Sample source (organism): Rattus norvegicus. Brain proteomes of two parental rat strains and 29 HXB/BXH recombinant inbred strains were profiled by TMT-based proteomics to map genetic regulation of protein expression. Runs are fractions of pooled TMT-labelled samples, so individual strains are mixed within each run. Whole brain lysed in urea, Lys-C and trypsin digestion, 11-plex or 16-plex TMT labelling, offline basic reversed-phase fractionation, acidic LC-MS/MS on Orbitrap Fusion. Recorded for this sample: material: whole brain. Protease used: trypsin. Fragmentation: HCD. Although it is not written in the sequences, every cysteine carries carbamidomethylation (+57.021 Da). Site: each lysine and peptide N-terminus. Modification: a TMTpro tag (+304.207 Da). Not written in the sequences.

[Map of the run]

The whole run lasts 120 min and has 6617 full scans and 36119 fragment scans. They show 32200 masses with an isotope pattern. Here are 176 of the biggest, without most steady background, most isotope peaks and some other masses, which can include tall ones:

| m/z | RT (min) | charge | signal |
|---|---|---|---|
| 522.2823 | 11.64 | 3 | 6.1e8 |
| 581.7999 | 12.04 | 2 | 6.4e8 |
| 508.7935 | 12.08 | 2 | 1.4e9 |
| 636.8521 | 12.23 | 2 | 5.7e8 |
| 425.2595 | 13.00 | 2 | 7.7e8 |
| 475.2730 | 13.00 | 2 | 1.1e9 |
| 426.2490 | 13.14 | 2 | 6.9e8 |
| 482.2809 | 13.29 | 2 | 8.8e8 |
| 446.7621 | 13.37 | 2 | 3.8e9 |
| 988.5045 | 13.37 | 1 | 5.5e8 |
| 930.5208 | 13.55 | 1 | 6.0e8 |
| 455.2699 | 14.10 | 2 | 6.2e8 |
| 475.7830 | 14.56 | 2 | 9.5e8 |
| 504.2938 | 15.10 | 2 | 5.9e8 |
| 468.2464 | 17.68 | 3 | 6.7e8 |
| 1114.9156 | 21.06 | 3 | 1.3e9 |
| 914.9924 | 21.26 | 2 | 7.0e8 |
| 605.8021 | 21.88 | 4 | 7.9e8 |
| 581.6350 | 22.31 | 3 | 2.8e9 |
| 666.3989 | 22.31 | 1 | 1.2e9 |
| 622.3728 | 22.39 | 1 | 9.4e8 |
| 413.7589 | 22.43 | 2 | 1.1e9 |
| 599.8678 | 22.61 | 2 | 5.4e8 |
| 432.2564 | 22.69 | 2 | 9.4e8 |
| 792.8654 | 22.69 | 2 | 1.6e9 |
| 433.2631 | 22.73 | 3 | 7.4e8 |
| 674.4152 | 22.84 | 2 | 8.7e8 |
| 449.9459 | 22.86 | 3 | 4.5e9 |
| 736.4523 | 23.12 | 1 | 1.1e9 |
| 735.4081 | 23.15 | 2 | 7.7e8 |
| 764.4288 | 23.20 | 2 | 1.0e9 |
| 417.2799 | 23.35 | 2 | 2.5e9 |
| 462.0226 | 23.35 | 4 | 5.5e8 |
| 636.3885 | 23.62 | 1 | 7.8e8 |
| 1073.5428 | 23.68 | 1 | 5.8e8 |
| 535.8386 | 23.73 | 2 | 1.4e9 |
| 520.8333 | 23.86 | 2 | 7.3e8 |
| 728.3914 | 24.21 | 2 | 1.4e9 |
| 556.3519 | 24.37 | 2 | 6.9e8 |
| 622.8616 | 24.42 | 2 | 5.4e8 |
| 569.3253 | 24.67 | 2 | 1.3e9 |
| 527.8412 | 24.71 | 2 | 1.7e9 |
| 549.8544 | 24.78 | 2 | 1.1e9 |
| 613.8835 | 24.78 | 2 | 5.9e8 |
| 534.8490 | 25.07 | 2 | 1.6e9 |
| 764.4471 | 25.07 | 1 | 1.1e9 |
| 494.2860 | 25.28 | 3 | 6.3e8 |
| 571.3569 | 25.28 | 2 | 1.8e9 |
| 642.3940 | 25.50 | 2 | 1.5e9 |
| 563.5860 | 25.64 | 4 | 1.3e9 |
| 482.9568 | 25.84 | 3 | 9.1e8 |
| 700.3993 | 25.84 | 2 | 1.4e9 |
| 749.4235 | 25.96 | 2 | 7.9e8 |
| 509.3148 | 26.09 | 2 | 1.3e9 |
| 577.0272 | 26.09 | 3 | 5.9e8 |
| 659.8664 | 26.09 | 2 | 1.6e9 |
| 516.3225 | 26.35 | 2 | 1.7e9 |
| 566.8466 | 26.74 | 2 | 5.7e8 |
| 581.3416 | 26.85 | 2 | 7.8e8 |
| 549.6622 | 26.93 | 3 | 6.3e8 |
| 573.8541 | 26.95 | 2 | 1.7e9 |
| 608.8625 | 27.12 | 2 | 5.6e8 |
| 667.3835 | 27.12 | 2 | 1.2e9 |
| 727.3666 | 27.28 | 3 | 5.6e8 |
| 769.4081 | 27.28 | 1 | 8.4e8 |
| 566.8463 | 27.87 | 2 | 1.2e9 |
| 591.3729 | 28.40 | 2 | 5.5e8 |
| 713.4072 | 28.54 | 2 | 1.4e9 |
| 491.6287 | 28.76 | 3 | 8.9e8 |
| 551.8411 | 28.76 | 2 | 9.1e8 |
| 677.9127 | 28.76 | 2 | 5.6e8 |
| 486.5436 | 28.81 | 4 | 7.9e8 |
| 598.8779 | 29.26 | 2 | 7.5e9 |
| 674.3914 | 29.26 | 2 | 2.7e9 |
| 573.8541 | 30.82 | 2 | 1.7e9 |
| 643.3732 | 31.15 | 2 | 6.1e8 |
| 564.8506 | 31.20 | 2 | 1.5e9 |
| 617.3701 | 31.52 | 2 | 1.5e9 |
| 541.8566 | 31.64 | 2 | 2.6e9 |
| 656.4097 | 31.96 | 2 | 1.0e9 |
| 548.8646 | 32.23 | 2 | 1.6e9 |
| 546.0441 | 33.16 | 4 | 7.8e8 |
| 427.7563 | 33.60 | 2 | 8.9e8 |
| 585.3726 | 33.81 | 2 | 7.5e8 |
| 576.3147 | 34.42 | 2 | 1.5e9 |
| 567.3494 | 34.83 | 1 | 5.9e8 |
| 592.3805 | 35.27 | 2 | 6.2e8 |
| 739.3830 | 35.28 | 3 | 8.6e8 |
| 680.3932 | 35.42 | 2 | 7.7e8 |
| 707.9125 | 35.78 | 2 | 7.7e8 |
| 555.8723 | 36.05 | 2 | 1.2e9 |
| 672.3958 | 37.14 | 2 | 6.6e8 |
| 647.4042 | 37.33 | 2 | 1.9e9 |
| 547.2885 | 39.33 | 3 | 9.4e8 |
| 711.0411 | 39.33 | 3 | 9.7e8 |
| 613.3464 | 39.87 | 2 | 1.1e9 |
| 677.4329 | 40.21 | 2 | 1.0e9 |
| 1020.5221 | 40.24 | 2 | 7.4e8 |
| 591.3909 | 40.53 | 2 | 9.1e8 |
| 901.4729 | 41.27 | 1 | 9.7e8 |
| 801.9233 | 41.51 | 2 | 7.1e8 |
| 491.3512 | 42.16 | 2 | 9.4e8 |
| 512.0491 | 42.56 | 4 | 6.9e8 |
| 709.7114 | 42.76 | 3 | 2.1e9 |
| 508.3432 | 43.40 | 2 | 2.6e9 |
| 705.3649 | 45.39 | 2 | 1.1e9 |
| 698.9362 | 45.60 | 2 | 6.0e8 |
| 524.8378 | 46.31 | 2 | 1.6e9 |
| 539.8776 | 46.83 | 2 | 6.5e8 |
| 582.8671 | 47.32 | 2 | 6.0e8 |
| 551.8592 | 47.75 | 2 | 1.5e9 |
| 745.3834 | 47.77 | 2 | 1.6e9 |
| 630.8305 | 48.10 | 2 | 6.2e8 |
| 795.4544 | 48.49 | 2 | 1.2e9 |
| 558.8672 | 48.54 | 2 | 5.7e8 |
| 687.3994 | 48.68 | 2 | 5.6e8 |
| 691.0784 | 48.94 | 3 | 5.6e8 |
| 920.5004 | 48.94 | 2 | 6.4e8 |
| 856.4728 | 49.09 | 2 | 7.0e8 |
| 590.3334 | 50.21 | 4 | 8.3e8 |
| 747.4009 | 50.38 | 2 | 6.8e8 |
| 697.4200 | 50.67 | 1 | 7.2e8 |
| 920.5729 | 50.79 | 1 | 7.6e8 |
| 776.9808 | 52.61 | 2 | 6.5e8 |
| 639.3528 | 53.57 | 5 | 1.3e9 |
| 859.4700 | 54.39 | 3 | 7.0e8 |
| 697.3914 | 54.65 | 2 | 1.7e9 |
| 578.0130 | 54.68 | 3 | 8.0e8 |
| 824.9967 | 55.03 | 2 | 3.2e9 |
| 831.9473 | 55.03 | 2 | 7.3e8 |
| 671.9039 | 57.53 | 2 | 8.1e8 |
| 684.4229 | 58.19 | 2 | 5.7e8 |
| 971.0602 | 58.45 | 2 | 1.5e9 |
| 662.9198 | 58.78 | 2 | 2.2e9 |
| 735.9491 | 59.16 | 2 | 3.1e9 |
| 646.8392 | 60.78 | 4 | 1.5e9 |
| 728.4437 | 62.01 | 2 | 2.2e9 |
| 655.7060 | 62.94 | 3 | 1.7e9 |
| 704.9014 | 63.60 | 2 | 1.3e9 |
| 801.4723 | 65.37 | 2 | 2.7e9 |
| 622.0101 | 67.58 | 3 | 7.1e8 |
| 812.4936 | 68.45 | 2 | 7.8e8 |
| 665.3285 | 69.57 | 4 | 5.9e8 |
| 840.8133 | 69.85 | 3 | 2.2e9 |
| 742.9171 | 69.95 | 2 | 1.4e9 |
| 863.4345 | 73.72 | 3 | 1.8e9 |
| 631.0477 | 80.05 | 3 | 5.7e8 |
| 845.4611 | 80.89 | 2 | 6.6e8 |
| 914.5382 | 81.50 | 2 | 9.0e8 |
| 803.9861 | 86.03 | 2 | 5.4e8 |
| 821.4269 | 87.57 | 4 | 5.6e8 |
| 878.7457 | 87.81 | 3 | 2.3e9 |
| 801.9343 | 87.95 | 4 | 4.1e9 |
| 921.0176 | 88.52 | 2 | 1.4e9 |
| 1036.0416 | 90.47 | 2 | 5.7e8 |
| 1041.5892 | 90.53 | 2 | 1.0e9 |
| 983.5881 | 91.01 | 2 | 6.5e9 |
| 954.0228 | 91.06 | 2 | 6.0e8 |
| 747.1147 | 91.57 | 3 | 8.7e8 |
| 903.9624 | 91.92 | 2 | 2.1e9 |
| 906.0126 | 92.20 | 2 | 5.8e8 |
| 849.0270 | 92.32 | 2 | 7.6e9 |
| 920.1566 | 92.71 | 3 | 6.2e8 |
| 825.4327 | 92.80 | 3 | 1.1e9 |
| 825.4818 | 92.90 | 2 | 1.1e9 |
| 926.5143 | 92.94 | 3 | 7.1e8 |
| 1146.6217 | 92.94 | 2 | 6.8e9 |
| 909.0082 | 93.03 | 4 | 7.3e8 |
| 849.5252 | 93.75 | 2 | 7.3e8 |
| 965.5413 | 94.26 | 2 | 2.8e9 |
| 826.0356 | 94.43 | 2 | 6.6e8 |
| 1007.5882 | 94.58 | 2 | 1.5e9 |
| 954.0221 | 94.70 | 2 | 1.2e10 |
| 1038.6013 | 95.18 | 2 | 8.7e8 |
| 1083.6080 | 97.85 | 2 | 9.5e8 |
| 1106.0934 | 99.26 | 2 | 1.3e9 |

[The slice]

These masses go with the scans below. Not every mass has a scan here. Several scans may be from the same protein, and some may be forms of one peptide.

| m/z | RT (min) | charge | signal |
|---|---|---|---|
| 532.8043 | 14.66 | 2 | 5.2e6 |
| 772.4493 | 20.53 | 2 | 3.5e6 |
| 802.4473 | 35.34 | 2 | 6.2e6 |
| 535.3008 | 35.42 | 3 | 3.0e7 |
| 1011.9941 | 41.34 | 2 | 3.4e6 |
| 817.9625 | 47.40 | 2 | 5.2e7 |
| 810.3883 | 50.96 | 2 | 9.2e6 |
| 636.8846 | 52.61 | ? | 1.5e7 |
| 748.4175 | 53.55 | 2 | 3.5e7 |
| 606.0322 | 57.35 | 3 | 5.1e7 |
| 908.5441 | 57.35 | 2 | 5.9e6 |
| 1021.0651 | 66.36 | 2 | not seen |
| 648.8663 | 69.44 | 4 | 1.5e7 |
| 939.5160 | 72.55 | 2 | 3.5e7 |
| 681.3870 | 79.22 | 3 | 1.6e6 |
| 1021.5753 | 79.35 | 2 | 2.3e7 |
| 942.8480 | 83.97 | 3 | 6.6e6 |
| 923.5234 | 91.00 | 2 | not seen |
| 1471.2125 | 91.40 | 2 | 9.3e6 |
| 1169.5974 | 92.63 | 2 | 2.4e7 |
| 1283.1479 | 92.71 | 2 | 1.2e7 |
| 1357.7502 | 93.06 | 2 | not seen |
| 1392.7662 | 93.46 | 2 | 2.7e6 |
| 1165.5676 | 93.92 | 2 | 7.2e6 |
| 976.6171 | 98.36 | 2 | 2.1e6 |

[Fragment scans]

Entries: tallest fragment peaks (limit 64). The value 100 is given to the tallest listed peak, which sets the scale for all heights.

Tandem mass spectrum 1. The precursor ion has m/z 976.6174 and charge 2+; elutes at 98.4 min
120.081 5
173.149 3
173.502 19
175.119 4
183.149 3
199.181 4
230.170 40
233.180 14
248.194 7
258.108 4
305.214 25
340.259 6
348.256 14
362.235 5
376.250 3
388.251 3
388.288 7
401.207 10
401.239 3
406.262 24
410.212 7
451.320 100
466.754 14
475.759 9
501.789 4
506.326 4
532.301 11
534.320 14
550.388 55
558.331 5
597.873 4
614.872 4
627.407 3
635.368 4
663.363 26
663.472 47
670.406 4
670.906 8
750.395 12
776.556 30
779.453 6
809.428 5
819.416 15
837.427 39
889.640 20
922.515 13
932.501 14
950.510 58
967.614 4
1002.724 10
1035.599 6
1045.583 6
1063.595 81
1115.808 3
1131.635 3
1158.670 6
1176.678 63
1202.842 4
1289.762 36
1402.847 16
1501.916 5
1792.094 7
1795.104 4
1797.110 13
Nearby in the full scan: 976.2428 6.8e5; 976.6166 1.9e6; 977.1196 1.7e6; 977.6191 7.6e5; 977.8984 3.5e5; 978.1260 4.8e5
Assigned peaks:
451.32 y1
550.39 y2
663.47 y3
776.56 y4
889.64 y5
1002.72 y6
1115.81 y7
1202.84 y8
406.26 b1
534.32 b2
663.36 b3
750.40 b4
837.43 b5
950.51 b6
1063.60 b7
1176.68 b8
1289.76 b9
1402.85 b10
1501.92 b11
819.42 b5-H2O
932.50 b6-H2O
1045.58 b7-H2O
1158.67 b8-H2O
506.33 a2
635.37 a3
809.43 a5
922.52 a6
1035.60 a7
967.61 prec-H2O++
258.11 QE internal
340.26 LLL internal
401.24 SSLL internal
305.21 cleaved tag
Candidate peptides:
1. TQESSLLLLLVK (99%)

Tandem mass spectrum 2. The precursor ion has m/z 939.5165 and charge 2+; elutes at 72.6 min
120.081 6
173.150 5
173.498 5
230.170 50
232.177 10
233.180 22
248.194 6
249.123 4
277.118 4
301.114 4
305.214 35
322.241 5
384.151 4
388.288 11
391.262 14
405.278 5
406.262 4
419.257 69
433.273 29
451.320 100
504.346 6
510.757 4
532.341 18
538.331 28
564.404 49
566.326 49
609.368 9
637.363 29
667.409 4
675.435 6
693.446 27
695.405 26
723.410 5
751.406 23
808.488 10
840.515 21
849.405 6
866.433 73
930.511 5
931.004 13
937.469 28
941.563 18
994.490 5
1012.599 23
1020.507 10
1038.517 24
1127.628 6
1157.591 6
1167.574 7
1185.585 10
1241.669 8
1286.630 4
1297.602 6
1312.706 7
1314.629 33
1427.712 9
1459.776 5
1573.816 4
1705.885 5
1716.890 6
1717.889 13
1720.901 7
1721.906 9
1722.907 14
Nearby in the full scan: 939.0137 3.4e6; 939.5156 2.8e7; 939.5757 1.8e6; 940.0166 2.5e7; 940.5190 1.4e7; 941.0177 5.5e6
Assigned peaks:
451.32 y1
564.40 y2
693.45 y3
840.52 y4
941.56 y5
1012.60 y6
1127.63 y7
1241.67 y8
1312.71 y9
1459.78 y10
419.26 b1
566.33 b2
637.36 b3
751.41 b4
866.43 b5
937.47 b6
1038.52 b7
1185.59 b8
1314.63 b9
1427.71 b10
675.44 y3-H2O
849.41 b5-NH3
1020.51 b7-H2O
1167.57 b8-H2O
1297.60 b9-NH3
391.26 a1
538.33 a2
609.37 a3
723.41 a4
1157.59 a8
1286.63 a9
930.51 prec-H2O++
931.00 prec-NH3++
249.12 TF internal
277.12 FE internal
301.11 AND internal
120.08 imm. F
305.21 cleaved tag
Candidate peptides:
1. NFANDATFEIK (99%)

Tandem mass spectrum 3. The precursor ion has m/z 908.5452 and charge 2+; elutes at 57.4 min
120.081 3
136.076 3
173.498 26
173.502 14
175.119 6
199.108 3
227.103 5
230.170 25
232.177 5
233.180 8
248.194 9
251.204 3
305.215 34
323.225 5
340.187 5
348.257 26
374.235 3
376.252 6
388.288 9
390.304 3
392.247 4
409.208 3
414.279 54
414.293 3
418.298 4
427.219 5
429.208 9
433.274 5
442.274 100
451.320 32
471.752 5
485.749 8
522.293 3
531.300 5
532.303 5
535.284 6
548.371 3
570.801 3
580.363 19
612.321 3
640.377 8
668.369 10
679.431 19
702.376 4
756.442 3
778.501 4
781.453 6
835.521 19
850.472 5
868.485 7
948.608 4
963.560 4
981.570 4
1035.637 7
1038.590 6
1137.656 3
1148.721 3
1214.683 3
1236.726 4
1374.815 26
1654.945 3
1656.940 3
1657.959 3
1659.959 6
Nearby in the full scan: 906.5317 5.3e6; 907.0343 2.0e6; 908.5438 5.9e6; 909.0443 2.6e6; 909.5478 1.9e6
Assigned peaks:
451.32 y1
580.36 y2
679.43 y3
778.50 y4
835.52 y5
948.61 y6
1035.64 y7
1148.72 y8
1374.82 y10
442.27 b1
668.37 b3
781.45 b4
868.49 b5
981.57 b6
1038.59 b7
1137.66 b8
1236.73 b9
850.47 b5-H2O
963.56 b6-H2O
414.28 a1
640.38 a3
199.11 PE-CO internal
227.10 PE internal
340.19 PEL internal
427.22 PELS internal
305.22 cleaved tag
Candidate peptides:
1. HPELSIGVVEK (99%)

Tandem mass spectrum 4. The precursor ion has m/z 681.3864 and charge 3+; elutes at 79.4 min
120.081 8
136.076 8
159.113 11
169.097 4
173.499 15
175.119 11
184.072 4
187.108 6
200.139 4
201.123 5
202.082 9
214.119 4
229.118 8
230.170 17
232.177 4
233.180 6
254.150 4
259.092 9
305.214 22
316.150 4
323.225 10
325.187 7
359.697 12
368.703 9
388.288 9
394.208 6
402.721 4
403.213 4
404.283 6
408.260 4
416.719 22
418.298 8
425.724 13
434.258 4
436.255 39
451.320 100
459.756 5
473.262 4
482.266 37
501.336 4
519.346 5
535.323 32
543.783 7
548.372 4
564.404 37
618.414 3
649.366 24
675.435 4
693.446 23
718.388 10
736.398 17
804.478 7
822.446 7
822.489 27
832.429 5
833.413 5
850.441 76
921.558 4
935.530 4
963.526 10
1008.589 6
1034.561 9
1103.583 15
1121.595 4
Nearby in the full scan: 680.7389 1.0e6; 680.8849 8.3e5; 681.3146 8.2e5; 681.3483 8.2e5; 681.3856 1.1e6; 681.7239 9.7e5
Assigned peaks:
451.32 y1
564.40 y2
693.45 y3
822.49 y4
921.56 y5
1008.59 y6
436.26 b1
535.32 b2
649.37 b3
736.40 b4
850.44 b5
963.53 b6
1034.56 b7
1121.60 b8
675.44 y3-H2O
804.48 y4-H2O
718.39 b4-H2O
832.43 b5-H2O
833.41 b5-NH3
1103.58 b8-H2O
408.26 a1
822.45 a5
935.53 a6
159.11 SV-CO internal
169.10 SV-H2O internal
184.07 NS-H2O internal
187.11 SV internal
201.12 VE-CO internal
202.08 NS internal
214.12 VN internal
229.12 VE internal
259.09 EE internal
316.15 SVE internal
305.21 cleaved tag
Candidate peptides:
1. MVNSNLASVEELK (99%)

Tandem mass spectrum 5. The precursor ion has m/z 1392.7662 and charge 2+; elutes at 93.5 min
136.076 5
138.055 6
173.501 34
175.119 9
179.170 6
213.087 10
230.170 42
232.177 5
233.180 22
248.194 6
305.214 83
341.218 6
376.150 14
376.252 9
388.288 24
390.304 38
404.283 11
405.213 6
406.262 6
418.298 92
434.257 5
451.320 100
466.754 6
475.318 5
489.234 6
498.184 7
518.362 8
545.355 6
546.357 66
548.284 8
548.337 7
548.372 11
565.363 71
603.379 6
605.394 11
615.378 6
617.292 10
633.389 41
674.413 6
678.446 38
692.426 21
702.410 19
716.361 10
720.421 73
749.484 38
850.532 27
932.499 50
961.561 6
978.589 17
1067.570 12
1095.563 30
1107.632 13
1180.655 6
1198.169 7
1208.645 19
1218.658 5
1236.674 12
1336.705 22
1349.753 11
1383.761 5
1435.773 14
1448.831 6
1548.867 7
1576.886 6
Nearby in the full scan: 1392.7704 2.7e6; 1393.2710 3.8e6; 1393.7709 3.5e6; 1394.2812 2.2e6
Assigned peaks:
451.32 y1
565.36 y2
678.45 y3
749.48 y4
850.53 y5
978.59 y6
1107.63 y7
1236.67 y8
1349.75 y9
1448.83 y10
1576.89 y11
418.30 b1
546.36 b2
633.39 b3
720.42 b4
932.50 b6
1095.56 b7
1208.65 b8
1336.71 b9
1435.77 b10
1548.87 b11
548.34 y2-NH3
961.56 y6-NH3
1218.66 y8-H2O
1067.57 y16-H2O++
615.38 b3-H2O
702.41 b4-H2O
390.30 a1
518.36 a2
605.39 a3
692.43 a4
1180.66 a8
1383.76 prec-H2O++
213.09 PD internal
341.22 LQV internal
376.15 PDY internal
405.21 YLQ internal
489.23 PDYL internal
617.29 PDYLQ internal
716.36 PDYLQV internal
136.08 imm. Y
305.21 cleaved tag
Candidate peptides:
1. LQSSPDYLQVLEEQTALNK (99%)

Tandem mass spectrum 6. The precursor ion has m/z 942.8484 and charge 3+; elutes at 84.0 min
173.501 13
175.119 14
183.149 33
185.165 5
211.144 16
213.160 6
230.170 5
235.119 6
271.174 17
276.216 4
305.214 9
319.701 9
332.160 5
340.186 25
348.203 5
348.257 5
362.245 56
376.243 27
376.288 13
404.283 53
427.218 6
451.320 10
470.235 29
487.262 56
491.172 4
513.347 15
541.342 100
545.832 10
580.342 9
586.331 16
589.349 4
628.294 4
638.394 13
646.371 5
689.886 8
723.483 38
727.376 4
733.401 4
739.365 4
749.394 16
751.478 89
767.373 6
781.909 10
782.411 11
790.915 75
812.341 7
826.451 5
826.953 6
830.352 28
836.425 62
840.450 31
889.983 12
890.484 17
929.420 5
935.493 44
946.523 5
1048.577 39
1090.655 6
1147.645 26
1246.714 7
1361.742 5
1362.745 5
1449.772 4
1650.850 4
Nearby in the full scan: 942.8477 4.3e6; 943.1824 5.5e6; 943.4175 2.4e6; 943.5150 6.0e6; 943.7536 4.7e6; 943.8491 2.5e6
Assigned peaks:
175.12 y1
487.26 y4
586.33 y5
749.39 y6
836.43 y7
935.49 y8
1048.58 y9
1147.65 y10
1246.71 y11
1361.74 y12
404.28 b1
541.34 b2
271.17 b2++
638.39 b3
319.70 b3++
751.48 b4
376.24 b4++
1090.66 b7
545.83 b7++
589.35 b8++
646.37 b10++
689.89 b11++
733.40 b12++
790.92 b13++
840.45 b14++
889.98 b15++
946.52 b16++
470.24 y4-NH3
580.34 b8-H2O++
781.91 b13-H2O++
376.29 a1
513.35 a2
723.48 a4
183.15 PI-CO internal
185.17 VL-CO internal
211.14 PI internal
213.16 VL internal
235.12 HP internal
340.19 PLE internal
348.20 HPI internal
427.22 PLES internal
305.21 cleaved tag
782.41 b13-H2O++ M+1
890.48 b15++ M+1
1362.75 y12 M+1
Candidate peptides:
1. VHPIPLESGGSSDVVLVSYVPSQR (99%)

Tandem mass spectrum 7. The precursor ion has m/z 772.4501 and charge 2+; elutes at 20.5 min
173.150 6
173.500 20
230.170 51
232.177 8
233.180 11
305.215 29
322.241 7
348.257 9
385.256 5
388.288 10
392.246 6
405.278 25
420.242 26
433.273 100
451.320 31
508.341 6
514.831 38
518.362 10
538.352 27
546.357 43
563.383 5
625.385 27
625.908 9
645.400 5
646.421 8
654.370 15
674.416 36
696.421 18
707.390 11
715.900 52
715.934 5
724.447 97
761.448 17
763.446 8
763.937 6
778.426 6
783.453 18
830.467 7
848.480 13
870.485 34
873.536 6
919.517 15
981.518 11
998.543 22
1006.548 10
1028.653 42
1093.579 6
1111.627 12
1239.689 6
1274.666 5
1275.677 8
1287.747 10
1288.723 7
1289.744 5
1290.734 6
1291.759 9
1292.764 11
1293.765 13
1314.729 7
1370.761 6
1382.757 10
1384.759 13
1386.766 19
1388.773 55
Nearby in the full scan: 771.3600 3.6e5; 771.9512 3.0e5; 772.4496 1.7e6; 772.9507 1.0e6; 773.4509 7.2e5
Assigned peaks:
451.32 y1
538.35 y2
625.39 y3
696.42 y4
783.45 y5
870.49 y6
998.54 y7
1111.63 y8
433.27 b1
546.36 b2
674.42 b3
761.45 b4
848.48 b5
919.52 b6
1006.55 b7
1093.58 b8
981.52 y7-NH3
830.47 b5-H2O
405.28 a1
518.36 a2
646.42 a3
763.45 prec-H2O++
763.94 prec-NH3++
305.22 cleaved tag
Candidate peptides:
1. QIQSSASSK (99%)

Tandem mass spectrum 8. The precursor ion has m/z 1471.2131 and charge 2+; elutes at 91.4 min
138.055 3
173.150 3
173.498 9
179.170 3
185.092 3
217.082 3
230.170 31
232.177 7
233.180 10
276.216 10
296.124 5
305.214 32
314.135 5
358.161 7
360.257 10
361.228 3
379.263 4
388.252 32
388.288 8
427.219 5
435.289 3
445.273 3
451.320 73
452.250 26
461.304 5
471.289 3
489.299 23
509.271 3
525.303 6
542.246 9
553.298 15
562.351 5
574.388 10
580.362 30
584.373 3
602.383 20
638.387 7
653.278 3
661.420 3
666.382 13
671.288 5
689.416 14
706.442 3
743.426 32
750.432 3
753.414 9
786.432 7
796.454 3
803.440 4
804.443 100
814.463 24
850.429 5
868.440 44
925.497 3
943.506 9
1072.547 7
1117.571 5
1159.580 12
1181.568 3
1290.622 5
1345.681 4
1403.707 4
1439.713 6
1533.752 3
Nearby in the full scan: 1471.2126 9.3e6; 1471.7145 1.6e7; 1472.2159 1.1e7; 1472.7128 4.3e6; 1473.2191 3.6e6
Assigned peaks:
451.32 y1
580.36 y2
743.43 y3
814.46 y4
943.51 y5
1072.55 y6
1159.58 y7
1290.62 y8
1403.71 y9
452.25 b1
553.30 b2
666.38 b3
753.41 b4
868.44 b5
1181.57 b8
562.35 y2-H2O
796.45 y4-H2O
925.50 y5-H2O
489.30 b2-CH4SO
602.38 b3-CH4SO
689.42 b4-CH4SO
804.44 b5-CH4SO
850.43 b5-H2O
1117.57 b8-CH4SO
1345.68 b10-CH4SO
525.30 a2
638.39 a3
185.09 PS internal
217.08 SE internal
296.12 PSE-H2O internal
314.14 PSE internal
358.16 ELD internal
427.22 PSEL internal
542.25 PSELD internal
671.29 PSELDE internal
305.21 cleaved tag
Candidate peptides:
1. M(ox)TLSDPSELDELMSEEAYEK (99%)

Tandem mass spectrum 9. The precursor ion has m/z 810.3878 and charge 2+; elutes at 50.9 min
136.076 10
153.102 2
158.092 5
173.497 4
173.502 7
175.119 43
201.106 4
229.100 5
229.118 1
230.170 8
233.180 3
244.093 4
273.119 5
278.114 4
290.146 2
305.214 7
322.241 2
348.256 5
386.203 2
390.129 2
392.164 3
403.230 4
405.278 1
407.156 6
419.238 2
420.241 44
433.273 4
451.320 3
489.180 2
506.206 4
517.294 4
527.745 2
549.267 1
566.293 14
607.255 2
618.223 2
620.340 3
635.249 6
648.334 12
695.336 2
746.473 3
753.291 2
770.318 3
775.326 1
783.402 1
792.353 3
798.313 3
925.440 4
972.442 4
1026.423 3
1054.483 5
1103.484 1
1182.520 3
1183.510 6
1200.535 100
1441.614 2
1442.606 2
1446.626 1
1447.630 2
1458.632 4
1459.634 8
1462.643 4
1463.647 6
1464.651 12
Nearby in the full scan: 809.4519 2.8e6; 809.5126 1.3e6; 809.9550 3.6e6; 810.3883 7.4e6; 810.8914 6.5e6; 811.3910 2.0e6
Assigned peaks:
175.12 y1
290.15 y2
403.23 y3
566.29 y4
695.34 y5
972.44 y7
1103.48 y8
1200.54 y9
420.24 b1
517.29 b2
648.33 b3
925.44 b5
1054.48 b6
158.09 y1-NH3
273.12 y2-NH3
386.20 y3-NH3
549.27 y4-NH3
792.35 y6-NH3
1182.52 y9-H2O
1183.51 y9-NH3
620.34 a3
201.11 PM-CO internal
229.10 PM internal
229.12 LD internal
244.09 NE internal
278.11 YN internal
392.16 PMY internal
407.16 YNE internal
506.21 PMYN internal
635.25 PMYNE internal
798.31 PMYNEY internal
136.08 imm. Y
305.21 cleaved tag
Candidate peptides:
1. DPMYNEYLDR (99%)

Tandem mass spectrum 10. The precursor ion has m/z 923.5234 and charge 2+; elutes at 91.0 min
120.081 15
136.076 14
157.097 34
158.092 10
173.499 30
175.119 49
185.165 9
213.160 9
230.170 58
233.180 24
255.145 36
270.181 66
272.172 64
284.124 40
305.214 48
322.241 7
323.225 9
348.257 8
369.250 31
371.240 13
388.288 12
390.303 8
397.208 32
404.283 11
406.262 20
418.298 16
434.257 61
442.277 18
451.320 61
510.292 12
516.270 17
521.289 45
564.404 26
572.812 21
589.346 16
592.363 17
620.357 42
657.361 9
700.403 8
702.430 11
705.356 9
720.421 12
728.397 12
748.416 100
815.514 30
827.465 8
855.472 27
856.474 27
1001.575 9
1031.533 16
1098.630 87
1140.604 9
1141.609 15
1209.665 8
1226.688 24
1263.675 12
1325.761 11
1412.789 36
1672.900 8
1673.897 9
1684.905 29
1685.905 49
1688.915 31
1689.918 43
Assigned peaks:
175.12 y1
272.17 y2
371.24 y3
442.28 y4
589.35 y5
702.43 y6
815.51 y7
1001.58 y9
1098.63 y10
1226.69 y11
1325.76 y12
1412.79 y13
434.26 b1
521.29 b2
620.36 b3
748.42 b4
1031.53 b7
158.09 y1-NH3
255.15 y2-NH3
1209.67 y11-NH3
827.47 b5-H2O
406.26 a1
592.36 a3
720.42 a4
284.12 PGE internal
397.21 PGEL internal
510.29 PGELL internal
657.36 PGELLF internal
120.08 imm. F
305.21 cleaved tag
Candidate peptides:
1. ESVQPGELLFAVPR (99%)

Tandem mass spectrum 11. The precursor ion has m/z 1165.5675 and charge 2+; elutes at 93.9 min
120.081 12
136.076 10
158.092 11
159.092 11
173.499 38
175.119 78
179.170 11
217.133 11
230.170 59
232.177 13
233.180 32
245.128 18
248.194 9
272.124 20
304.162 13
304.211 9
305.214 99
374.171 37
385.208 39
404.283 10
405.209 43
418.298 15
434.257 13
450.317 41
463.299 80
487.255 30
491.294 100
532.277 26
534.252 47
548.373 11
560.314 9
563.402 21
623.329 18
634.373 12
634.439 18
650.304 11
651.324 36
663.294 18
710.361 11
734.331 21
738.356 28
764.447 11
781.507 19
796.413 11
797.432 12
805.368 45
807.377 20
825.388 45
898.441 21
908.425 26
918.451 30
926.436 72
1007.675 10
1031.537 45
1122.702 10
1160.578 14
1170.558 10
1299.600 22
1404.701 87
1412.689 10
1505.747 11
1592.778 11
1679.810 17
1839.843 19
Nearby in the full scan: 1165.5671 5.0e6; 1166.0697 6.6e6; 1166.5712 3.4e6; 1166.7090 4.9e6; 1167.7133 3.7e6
Assigned peaks:
175.12 y1
304.16 y2
405.21 y3
534.25 y4
663.29 y5
734.33 y6
805.37 y7
918.45 y8
1031.54 y9
1160.58 y10
1404.70 y12
1505.75 y13
1592.78 y14
1679.81 y15
1839.84 y16
491.29 b1
651.32 b2
738.36 b3
825.39 b4
926.44 b5
1170.56 b7
1299.60 b8
1412.69 b9
158.09 y1-NH3
807.38 b4-H2O
908.43 b5-H2O
463.30 a1
623.33 a2
710.36 a3
898.44 a5
217.13 PF-CO internal
245.13 PF internal
272.12 AAE internal
374.17 PFE internal
385.21 IAAE internal
487.26 PFEL internal
120.08 imm. F
159.09 imm. W
305.21 cleaved tag
Candidate peptides:
1. WCSSTPFELIAAEETER (99%)

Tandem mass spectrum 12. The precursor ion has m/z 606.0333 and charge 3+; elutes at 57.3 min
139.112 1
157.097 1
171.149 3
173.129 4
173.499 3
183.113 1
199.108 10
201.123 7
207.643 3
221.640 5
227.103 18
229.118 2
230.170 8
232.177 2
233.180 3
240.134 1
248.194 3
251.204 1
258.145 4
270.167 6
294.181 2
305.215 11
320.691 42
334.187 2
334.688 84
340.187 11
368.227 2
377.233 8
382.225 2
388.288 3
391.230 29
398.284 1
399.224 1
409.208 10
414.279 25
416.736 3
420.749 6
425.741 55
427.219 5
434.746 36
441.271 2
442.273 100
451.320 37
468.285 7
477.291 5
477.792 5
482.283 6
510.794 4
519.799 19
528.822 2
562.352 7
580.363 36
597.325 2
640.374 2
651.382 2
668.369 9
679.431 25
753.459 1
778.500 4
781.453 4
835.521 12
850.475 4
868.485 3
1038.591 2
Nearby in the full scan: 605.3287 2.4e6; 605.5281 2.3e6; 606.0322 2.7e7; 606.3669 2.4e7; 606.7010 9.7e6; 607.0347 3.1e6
The same neutral mass as scan 3, at another charge and at about the same time. Shared peaks include scan 3's b4, b5, b7, y1, y2, y3, y4 and y5.
Assigned peaks:
451.32 y1
580.36 y2
679.43 y3
778.50 y4
835.52 y5
442.27 b1
221.64 b1++
270.17 b2++
668.37 b3
334.69 b3++
781.45 b4
391.23 b4++
868.49 b5
434.75 b5++
1038.59 b7
519.80 b7++
562.35 y2-H2O
382.23 b4-H2O++
850.48 b5-H2O
425.74 b5-H2O++
482.28 b6-H2O++
510.79 b7-H2O++
414.28 a1
640.37 a3
753.46 a4
157.10 GV internal
173.13 LS-CO internal
183.11 LS-H2O internal
199.11 PE-CO internal
201.12 LS internal
227.10 PE internal
229.12 VE internal
240.13 SIG-H2O internal
258.15 SIG internal
340.19 PEL internal
427.22 PELS internal
597.33 PELSIG internal
305.22 cleaved tag
Candidate peptides:
1. HPELSIGVVEK (99%)

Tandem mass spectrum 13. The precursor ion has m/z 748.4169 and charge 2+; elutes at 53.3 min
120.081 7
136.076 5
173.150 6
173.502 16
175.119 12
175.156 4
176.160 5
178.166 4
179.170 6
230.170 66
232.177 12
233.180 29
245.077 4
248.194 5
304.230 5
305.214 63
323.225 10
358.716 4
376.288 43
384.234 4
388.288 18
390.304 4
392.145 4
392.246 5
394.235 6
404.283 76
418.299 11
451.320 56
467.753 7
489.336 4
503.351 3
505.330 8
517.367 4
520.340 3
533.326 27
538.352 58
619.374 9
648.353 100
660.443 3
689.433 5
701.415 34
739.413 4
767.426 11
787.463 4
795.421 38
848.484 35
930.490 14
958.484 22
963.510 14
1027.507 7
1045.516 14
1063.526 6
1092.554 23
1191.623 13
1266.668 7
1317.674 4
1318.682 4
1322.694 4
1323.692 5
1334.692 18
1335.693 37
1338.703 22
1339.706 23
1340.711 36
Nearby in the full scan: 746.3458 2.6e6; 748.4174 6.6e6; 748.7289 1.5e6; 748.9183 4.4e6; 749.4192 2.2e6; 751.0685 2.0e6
Assigned peaks:
451.32 y1
538.35 y2
701.42 y3
848.48 y4
963.51 y5
1092.55 y6
404.28 b1
533.33 b2
648.35 b3
795.42 b4
958.48 b5
1045.52 b6
520.34 y2-H2O
1027.51 b6-H2O
376.29 a1
505.33 a2
767.43 a4
930.49 a5
739.41 prec-H2O++
245.08 ED internal
392.15 EDF internal
120.08 imm. F
136.08 imm. Y
305.21 cleaved tag
Candidate peptides:
1. VEDFYSK (99%)

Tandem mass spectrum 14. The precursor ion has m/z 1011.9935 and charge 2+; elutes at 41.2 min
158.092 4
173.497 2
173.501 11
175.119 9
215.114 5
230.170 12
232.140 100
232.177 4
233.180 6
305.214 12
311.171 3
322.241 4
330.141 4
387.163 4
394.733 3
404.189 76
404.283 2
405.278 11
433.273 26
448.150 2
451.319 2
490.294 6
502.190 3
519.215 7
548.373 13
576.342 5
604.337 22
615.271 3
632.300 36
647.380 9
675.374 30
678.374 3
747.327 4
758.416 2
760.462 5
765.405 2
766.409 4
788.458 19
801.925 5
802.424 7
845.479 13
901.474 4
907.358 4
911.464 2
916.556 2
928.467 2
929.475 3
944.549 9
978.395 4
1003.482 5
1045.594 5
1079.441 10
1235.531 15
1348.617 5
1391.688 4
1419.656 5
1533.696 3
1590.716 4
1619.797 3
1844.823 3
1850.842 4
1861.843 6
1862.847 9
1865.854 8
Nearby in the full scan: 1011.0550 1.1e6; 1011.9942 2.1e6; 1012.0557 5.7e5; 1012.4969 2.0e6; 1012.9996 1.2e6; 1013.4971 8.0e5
Assigned peaks:
175.12 y1
232.14 y2
404.19 y4
519.22 y5
632.30 y6
747.33 y7
907.36 y8
978.40 y9
1079.44 y10
1235.53 y12
1348.62 y13
1419.66 y14
1533.70 y15
1590.72 y16
433.27 b1
490.29 b2
604.34 b3
675.37 b4
788.46 b5
845.48 b6
944.55 b7
1045.59 b8
1391.69 b11
1619.80 b13
158.09 y1-NH3
215.11 y2-NH3
330.14 y3-NH3
387.16 y4-NH3
502.19 y5-NH3
615.27 y6-NH3
405.28 a1
576.34 a3
647.38 a4
760.46 a5
916.56 a7
1003.48 prec-NH3++
448.15 TACD internal
305.21 cleaved tag
Candidate peptides:
1. QGNAIGVTACDIDGDGR (99%)

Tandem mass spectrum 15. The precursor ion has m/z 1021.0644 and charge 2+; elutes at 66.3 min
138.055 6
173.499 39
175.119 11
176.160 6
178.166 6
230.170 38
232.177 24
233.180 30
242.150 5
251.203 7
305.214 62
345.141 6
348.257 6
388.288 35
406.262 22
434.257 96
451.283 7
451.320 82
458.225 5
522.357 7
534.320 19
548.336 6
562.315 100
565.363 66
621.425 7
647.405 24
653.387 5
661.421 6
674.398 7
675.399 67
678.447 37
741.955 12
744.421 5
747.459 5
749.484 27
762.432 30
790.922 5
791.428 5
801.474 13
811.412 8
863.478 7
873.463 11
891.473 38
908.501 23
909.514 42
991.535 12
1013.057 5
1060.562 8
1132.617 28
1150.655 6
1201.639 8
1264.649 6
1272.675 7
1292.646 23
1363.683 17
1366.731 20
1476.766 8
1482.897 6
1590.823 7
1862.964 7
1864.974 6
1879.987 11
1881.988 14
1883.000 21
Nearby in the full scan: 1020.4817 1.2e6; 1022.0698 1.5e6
Assigned peaks:
451.32 y1
565.36 y2
678.45 y3
749.48 y4
909.51 y5
1150.66 y7
1366.73 y9
434.26 b1
562.32 b2
675.40 b3
762.43 b4
891.47 b5
1132.62 b7
1292.65 b8
1363.68 b9
1476.77 b10
1590.82 b11
548.34 y2-NH3
661.42 y3-NH3
744.42 b4-H2O
873.46 b5-H2O
406.26 a1
534.32 a2
647.41 a3
863.48 a5
1264.65 a8
242.15 QI internal
345.14 SEQ internal
458.23 QISE internal
305.21 cleaved tag
Candidate peptides:
1. EQISEQLCALNK (99%)

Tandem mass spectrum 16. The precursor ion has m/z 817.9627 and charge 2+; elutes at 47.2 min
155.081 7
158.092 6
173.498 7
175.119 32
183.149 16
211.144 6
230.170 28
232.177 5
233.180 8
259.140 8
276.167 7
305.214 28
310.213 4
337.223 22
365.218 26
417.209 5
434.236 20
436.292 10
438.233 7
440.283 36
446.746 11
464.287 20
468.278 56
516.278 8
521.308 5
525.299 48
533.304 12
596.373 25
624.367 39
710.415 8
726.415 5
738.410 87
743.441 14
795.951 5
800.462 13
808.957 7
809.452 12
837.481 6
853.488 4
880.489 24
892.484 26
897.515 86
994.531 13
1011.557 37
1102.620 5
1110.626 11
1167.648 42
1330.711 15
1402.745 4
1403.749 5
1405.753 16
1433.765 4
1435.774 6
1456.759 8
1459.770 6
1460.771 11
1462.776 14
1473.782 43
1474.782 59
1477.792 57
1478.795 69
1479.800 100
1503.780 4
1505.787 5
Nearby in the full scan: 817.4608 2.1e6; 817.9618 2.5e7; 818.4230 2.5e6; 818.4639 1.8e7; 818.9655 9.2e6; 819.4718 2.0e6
Assigned peaks:
175.12 y1
276.17 y2
434.24 y4
533.30 y5
743.44 y7
800.46 y8
897.52 y9
1011.56 y10
1110.63 y11
1167.65 y12
468.28 b1
525.30 b2
624.37 b3
738.41 b4
892.48 b6
1102.62 b8
158.09 y1-NH3
259.14 y2-NH3
417.21 y4-NH3
516.28 y5-NH3
726.42 y7-NH3
880.49 y9-NH3
994.53 y10-NH3
440.28 a1
596.37 a3
710.42 a4
808.96 prec-H2O++
809.45 prec-NH3++
155.08 PG internal
183.15 PI-CO internal
211.14 PI internal
310.21 PIV internal
365.22 PGPI internal
464.29 PGPIV internal
521.31 PGPIVG internal
305.21 cleaved tag
Candidate peptides:
1. YGVNPGPIVGTTR (99%)

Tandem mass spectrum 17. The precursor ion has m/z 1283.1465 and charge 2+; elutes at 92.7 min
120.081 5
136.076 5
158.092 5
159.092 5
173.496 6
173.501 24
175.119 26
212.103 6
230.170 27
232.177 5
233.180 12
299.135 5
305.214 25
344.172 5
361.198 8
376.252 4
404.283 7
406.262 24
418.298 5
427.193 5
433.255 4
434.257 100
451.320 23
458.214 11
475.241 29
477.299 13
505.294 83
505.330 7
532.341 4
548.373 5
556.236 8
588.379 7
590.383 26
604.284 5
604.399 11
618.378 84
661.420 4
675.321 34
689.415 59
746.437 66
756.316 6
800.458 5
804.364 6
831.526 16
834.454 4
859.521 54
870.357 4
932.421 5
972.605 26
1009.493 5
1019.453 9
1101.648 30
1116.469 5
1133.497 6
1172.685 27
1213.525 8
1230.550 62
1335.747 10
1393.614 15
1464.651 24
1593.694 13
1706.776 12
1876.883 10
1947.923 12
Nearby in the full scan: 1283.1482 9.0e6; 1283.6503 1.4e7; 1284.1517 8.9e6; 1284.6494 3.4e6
Assigned peaks:
175.12 y1
361.20 y2
475.24 y3
604.28 y4
675.32 y5
804.36 y6
932.42 y7
1019.45 y8
1133.50 y9
1230.55 y10
1393.61 y11
1464.65 y12
1593.69 y13
1706.78 y14
1876.88 y16
1947.92 y17
434.26 b1
505.29 b2
618.38 b3
689.42 b4
746.44 b5
859.52 b6
972.61 b7
1101.65 b8
1172.69 b9
1335.75 b10
158.09 y1-NH3
344.17 y2-NH3
458.21 y3-NH3
1116.47 y9-NH3
1213.53 y10-NH3
406.26 a1
477.30 a2
590.38 a3
661.42 a4
831.53 a6
212.10 PN internal
299.14 PNS internal
427.19 PNSQ internal
556.24 PNSQE internal
136.08 imm. Y
159.09 imm. W
305.21 cleaved tag
Candidate peptides:
1. EALAGLLEAYPNSQEAENWR (99%)

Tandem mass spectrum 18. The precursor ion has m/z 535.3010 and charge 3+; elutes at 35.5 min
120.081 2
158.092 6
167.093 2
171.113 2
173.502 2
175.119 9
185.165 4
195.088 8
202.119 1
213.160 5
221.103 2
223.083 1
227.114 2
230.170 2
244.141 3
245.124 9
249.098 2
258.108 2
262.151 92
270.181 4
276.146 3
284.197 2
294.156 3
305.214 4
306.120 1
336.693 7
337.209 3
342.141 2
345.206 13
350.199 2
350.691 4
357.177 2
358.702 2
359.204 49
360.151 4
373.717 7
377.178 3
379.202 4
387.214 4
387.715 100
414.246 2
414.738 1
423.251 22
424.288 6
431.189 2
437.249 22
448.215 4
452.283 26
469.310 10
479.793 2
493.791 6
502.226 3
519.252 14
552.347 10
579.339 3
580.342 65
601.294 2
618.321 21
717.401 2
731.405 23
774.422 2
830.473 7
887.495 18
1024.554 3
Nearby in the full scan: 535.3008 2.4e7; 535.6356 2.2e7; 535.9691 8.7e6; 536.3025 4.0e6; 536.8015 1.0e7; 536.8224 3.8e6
Assigned peaks:
175.12 y1
262.15 y2
377.18 y3
448.22 y4
519.25 y5
618.32 y6
731.41 y7
830.47 y8
887.50 y9
1024.55 y10
452.28 b1
580.34 b2
717.40 b3
359.20 b3++
774.42 b4
387.72 b4++
437.25 b5++
493.79 b6++
158.09 y1-NH3
244.14 y2-H2O
245.12 y2-NH3
360.15 y3-NH3
431.19 y4-NH3
502.23 y5-NH3
601.29 y6-NH3
350.20 b3-H2O++
350.69 b3-NH3++
379.20 b4-NH3++
424.29 a1
552.35 a2
167.09 HG-CO internal
171.11 VA internal
185.17 VI-CO internal
195.09 HG internal
213.16 VI internal
258.11 AAD internal
270.18 GVI internal
284.20 IVA internal
294.16 HGV internal
357.18 VAAD internal
120.08 imm. F
305.21 cleaved tag
Candidate peptides:
1. FQHGVIVAADSR (99%)

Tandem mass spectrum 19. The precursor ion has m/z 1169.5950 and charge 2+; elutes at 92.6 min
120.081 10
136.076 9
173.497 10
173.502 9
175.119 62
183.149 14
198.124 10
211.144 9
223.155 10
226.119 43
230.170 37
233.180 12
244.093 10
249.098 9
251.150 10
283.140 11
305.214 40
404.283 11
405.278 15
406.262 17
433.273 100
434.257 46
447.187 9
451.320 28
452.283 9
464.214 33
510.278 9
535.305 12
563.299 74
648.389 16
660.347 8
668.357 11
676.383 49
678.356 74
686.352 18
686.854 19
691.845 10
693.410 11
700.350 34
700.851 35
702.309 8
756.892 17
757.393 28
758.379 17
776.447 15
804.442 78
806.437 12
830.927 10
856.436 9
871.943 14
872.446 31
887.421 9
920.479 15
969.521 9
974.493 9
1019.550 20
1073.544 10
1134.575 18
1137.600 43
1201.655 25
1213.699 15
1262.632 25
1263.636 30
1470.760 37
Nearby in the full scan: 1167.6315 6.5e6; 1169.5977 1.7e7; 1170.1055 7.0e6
Assigned peaks:
175.12 y1
678.36 y5
1019.55 y8
510.28 y8++
434.26 b1
563.30 b2
676.38 b3
804.44 b4
1073.54 b7
660.35 y5-H2O
1201.66 y10-CH4SO
1470.76 y13-CH4SO
406.26 a1
535.31 a2
648.39 a3
776.45 a4
1137.60 prec-CH4SO++
283.14 QPG internal
120.08 imm. F
305.21 cleaved tag
Candidate peptides:
1. EEIQPGDM(ox)VIIDQFIDR (99%)

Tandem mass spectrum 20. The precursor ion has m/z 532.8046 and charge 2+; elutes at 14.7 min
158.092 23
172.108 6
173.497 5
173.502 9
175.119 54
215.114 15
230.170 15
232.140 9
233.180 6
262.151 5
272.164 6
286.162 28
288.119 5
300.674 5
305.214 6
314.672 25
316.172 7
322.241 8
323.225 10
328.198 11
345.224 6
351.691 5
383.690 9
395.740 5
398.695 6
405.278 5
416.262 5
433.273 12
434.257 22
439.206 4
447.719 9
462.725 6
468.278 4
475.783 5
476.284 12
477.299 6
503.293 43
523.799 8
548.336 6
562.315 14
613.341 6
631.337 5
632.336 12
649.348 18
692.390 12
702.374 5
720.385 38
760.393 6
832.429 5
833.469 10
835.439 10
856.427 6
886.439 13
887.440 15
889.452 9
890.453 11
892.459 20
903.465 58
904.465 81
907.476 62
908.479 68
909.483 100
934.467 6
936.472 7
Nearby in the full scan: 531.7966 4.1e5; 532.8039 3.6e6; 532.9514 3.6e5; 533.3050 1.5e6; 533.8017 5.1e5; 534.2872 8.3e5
Assigned peaks:
175.12 y1
232.14 y2
345.22 y3
416.26 y4
503.29 y5
632.34 y6
433.27 b1
562.32 b2
649.35 b3
720.39 b4
833.47 b5
158.09 y1-NH3
215.11 y2-NH3
328.20 y3-NH3
631.34 b3-H2O
702.37 b4-H2O
405.28 a1
692.39 a4
523.80 prec-H2O++
288.12 ESA internal
305.21 cleaved tag
Candidate peptides:
1. QESALGR (99%)

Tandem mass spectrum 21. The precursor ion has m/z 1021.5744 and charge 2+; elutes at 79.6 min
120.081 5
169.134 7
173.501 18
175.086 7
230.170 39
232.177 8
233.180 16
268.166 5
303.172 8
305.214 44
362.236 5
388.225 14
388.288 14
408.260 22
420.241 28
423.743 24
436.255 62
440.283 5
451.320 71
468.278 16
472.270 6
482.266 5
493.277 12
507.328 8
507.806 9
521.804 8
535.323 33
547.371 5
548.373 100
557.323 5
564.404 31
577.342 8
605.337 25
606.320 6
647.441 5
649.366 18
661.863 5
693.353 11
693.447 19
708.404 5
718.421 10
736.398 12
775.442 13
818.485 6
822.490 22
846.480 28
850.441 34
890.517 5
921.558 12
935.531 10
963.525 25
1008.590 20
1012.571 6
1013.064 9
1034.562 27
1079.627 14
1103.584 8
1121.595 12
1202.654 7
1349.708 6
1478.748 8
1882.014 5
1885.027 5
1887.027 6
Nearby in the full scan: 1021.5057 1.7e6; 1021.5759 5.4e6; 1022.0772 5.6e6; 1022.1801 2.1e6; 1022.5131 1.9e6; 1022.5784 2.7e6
Same neutral mass as scan 4, in a different charge state and at about the same time. Recurring here: that scan's b7, b8, y1, y2, y3, y4, y5 and y6.
Assigned peaks:
451.32 y1
564.40 y2
693.45 y3
822.49 y4
921.56 y5
1008.59 y6
1079.63 y7
436.26 b1
535.32 b2
649.37 b3
736.40 b4
850.44 b5
963.53 b6
1034.56 b7
1121.60 b8
1349.71 b10
1478.75 b11
1103.58 b8-H2O
1202.65 b9-H2O
408.26 a1
507.33 a2
708.40 a4
935.53 a6
1012.57 prec-H2O++
1013.06 prec-NH3++
305.21 cleaved tag
Candidate peptides:
1. MVNSNLASVEELK (99%)

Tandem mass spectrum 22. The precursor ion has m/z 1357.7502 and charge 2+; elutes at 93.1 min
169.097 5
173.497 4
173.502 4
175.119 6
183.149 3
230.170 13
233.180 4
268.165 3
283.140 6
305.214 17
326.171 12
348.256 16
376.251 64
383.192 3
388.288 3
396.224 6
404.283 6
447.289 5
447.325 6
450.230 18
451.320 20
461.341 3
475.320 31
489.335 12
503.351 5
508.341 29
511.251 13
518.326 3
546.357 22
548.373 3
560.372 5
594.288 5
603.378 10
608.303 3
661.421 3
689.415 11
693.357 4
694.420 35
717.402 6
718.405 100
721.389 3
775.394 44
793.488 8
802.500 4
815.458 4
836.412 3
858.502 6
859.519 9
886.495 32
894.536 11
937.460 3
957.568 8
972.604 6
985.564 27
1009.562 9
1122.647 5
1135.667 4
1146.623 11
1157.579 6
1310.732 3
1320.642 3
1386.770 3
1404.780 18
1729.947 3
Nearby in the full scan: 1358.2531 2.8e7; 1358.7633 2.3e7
Assigned peaks:
451.32 y1
508.34 y2
694.42 y3
793.49 y4
894.54 y5
1009.56 y6
1122.65 y7
1404.78 y10
1729.95 y13
376.25 b1
475.32 b2
546.36 b3
603.38 b4
718.41 b5
815.46 b6
886.50 b7
985.56 b8
1310.73 b11
1386.77 y10-H2O
348.26 a1
447.33 a2
858.50 a7
957.57 a8
169.10 PA internal
268.17 PAV internal
283.14 PGQ internal
326.17 PLD internal
383.19 DPAV internal
396.22 PGQL internal
511.25 PGQLD internal
608.30 PLDPGQ internal
305.21 cleaved tag
Candidate peptides:
1. AVAGDPAVPLDPGQLDTVWGK (99%)

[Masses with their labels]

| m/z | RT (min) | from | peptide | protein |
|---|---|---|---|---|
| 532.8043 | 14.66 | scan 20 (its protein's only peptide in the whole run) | QESALGR | Akap1 (rests on one peptide) |
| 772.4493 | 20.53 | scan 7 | QIQSSASSK | Macf1 |
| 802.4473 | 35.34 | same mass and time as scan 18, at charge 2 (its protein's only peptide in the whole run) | FQHGVIVAADSR | Psmb5 (rests on one peptide) |
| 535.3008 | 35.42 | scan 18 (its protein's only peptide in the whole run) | FQHGVIVAADSR | Psmb5 (rests on one peptide) |
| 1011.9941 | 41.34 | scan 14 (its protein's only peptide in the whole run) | QGNAIGVTACDIDGDGR | Crtac1 (rests on one peptide) |
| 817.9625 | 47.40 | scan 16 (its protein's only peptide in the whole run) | YGVNPGPIVGTTR | Tmpo (rests on one peptide) |
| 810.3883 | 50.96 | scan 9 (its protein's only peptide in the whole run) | DPMYNEYLDR | Get4 (rests on one peptide) |
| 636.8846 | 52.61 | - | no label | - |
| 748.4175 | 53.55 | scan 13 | VEDFYSK | Macf1 |
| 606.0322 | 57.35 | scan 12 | HPELSIGVVEK | L2hgdh |
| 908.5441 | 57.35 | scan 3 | HPELSIGVVEK | L2hgdh |
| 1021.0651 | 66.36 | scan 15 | EQISEQLCALNK | Macf1 |
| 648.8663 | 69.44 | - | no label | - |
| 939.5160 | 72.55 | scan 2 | NFANDATFEIK | Pdha1 |
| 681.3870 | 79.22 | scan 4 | MVNSNLASVEELK | Pdha1 |
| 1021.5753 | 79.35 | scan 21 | MVNSNLASVEELK | Pdha1 |
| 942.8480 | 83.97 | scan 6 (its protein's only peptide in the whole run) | VHPIPLESGGSSDVVLVSYVPSQR | Sh2b1 (rests on one peptide) |
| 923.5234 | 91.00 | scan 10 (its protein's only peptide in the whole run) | ESVQPGELLFAVPR | Setd6 (rests on one peptide) |
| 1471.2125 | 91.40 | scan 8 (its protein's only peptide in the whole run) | M(ox)TLSDPSELDELMSEEAYEK | Gcsh (rests on one peptide) |
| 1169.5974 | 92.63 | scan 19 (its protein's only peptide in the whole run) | EEIQPGDM(ox)VIIDQFIDR | Mtap (rests on one peptide) |
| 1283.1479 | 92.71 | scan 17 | EALAGLLEAYPNSQEAENWR | Macf1 |
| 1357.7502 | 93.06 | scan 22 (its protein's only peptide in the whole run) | AVAGDPAVPLDPGQLDTVWGK | Snx11 (rests on one peptide) |
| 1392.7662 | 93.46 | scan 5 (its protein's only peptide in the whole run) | LQSSPDYLQVLEEQTALNK | Slitrk4 (rests on one peptide) |
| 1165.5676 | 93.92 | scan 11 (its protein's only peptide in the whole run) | WCSSTPFELIAAEETER | Mturn (rests on one peptide) |
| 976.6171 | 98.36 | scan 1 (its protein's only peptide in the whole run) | TQESSLLLLLVK | Lama1 (rests on one peptide) |

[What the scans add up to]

- Scans 2, 4 and 21: 2 peptides of Pyruvate dehydrogenase E1 component subunit alpha, somatic form, mitochondrial (Pdha1, P26284). These scans cover residues 29-39 and 324-336 of its 390 residues.
- Scans 7, 13, 15 and 17: 4 peptides of Microtubule-actin cross-linking factor 1 (Macf1, D3ZHV2). These scans cover residues 1070-1078, 1505-1516, 2462-2481 and 3168-3174 of its 5430 residues.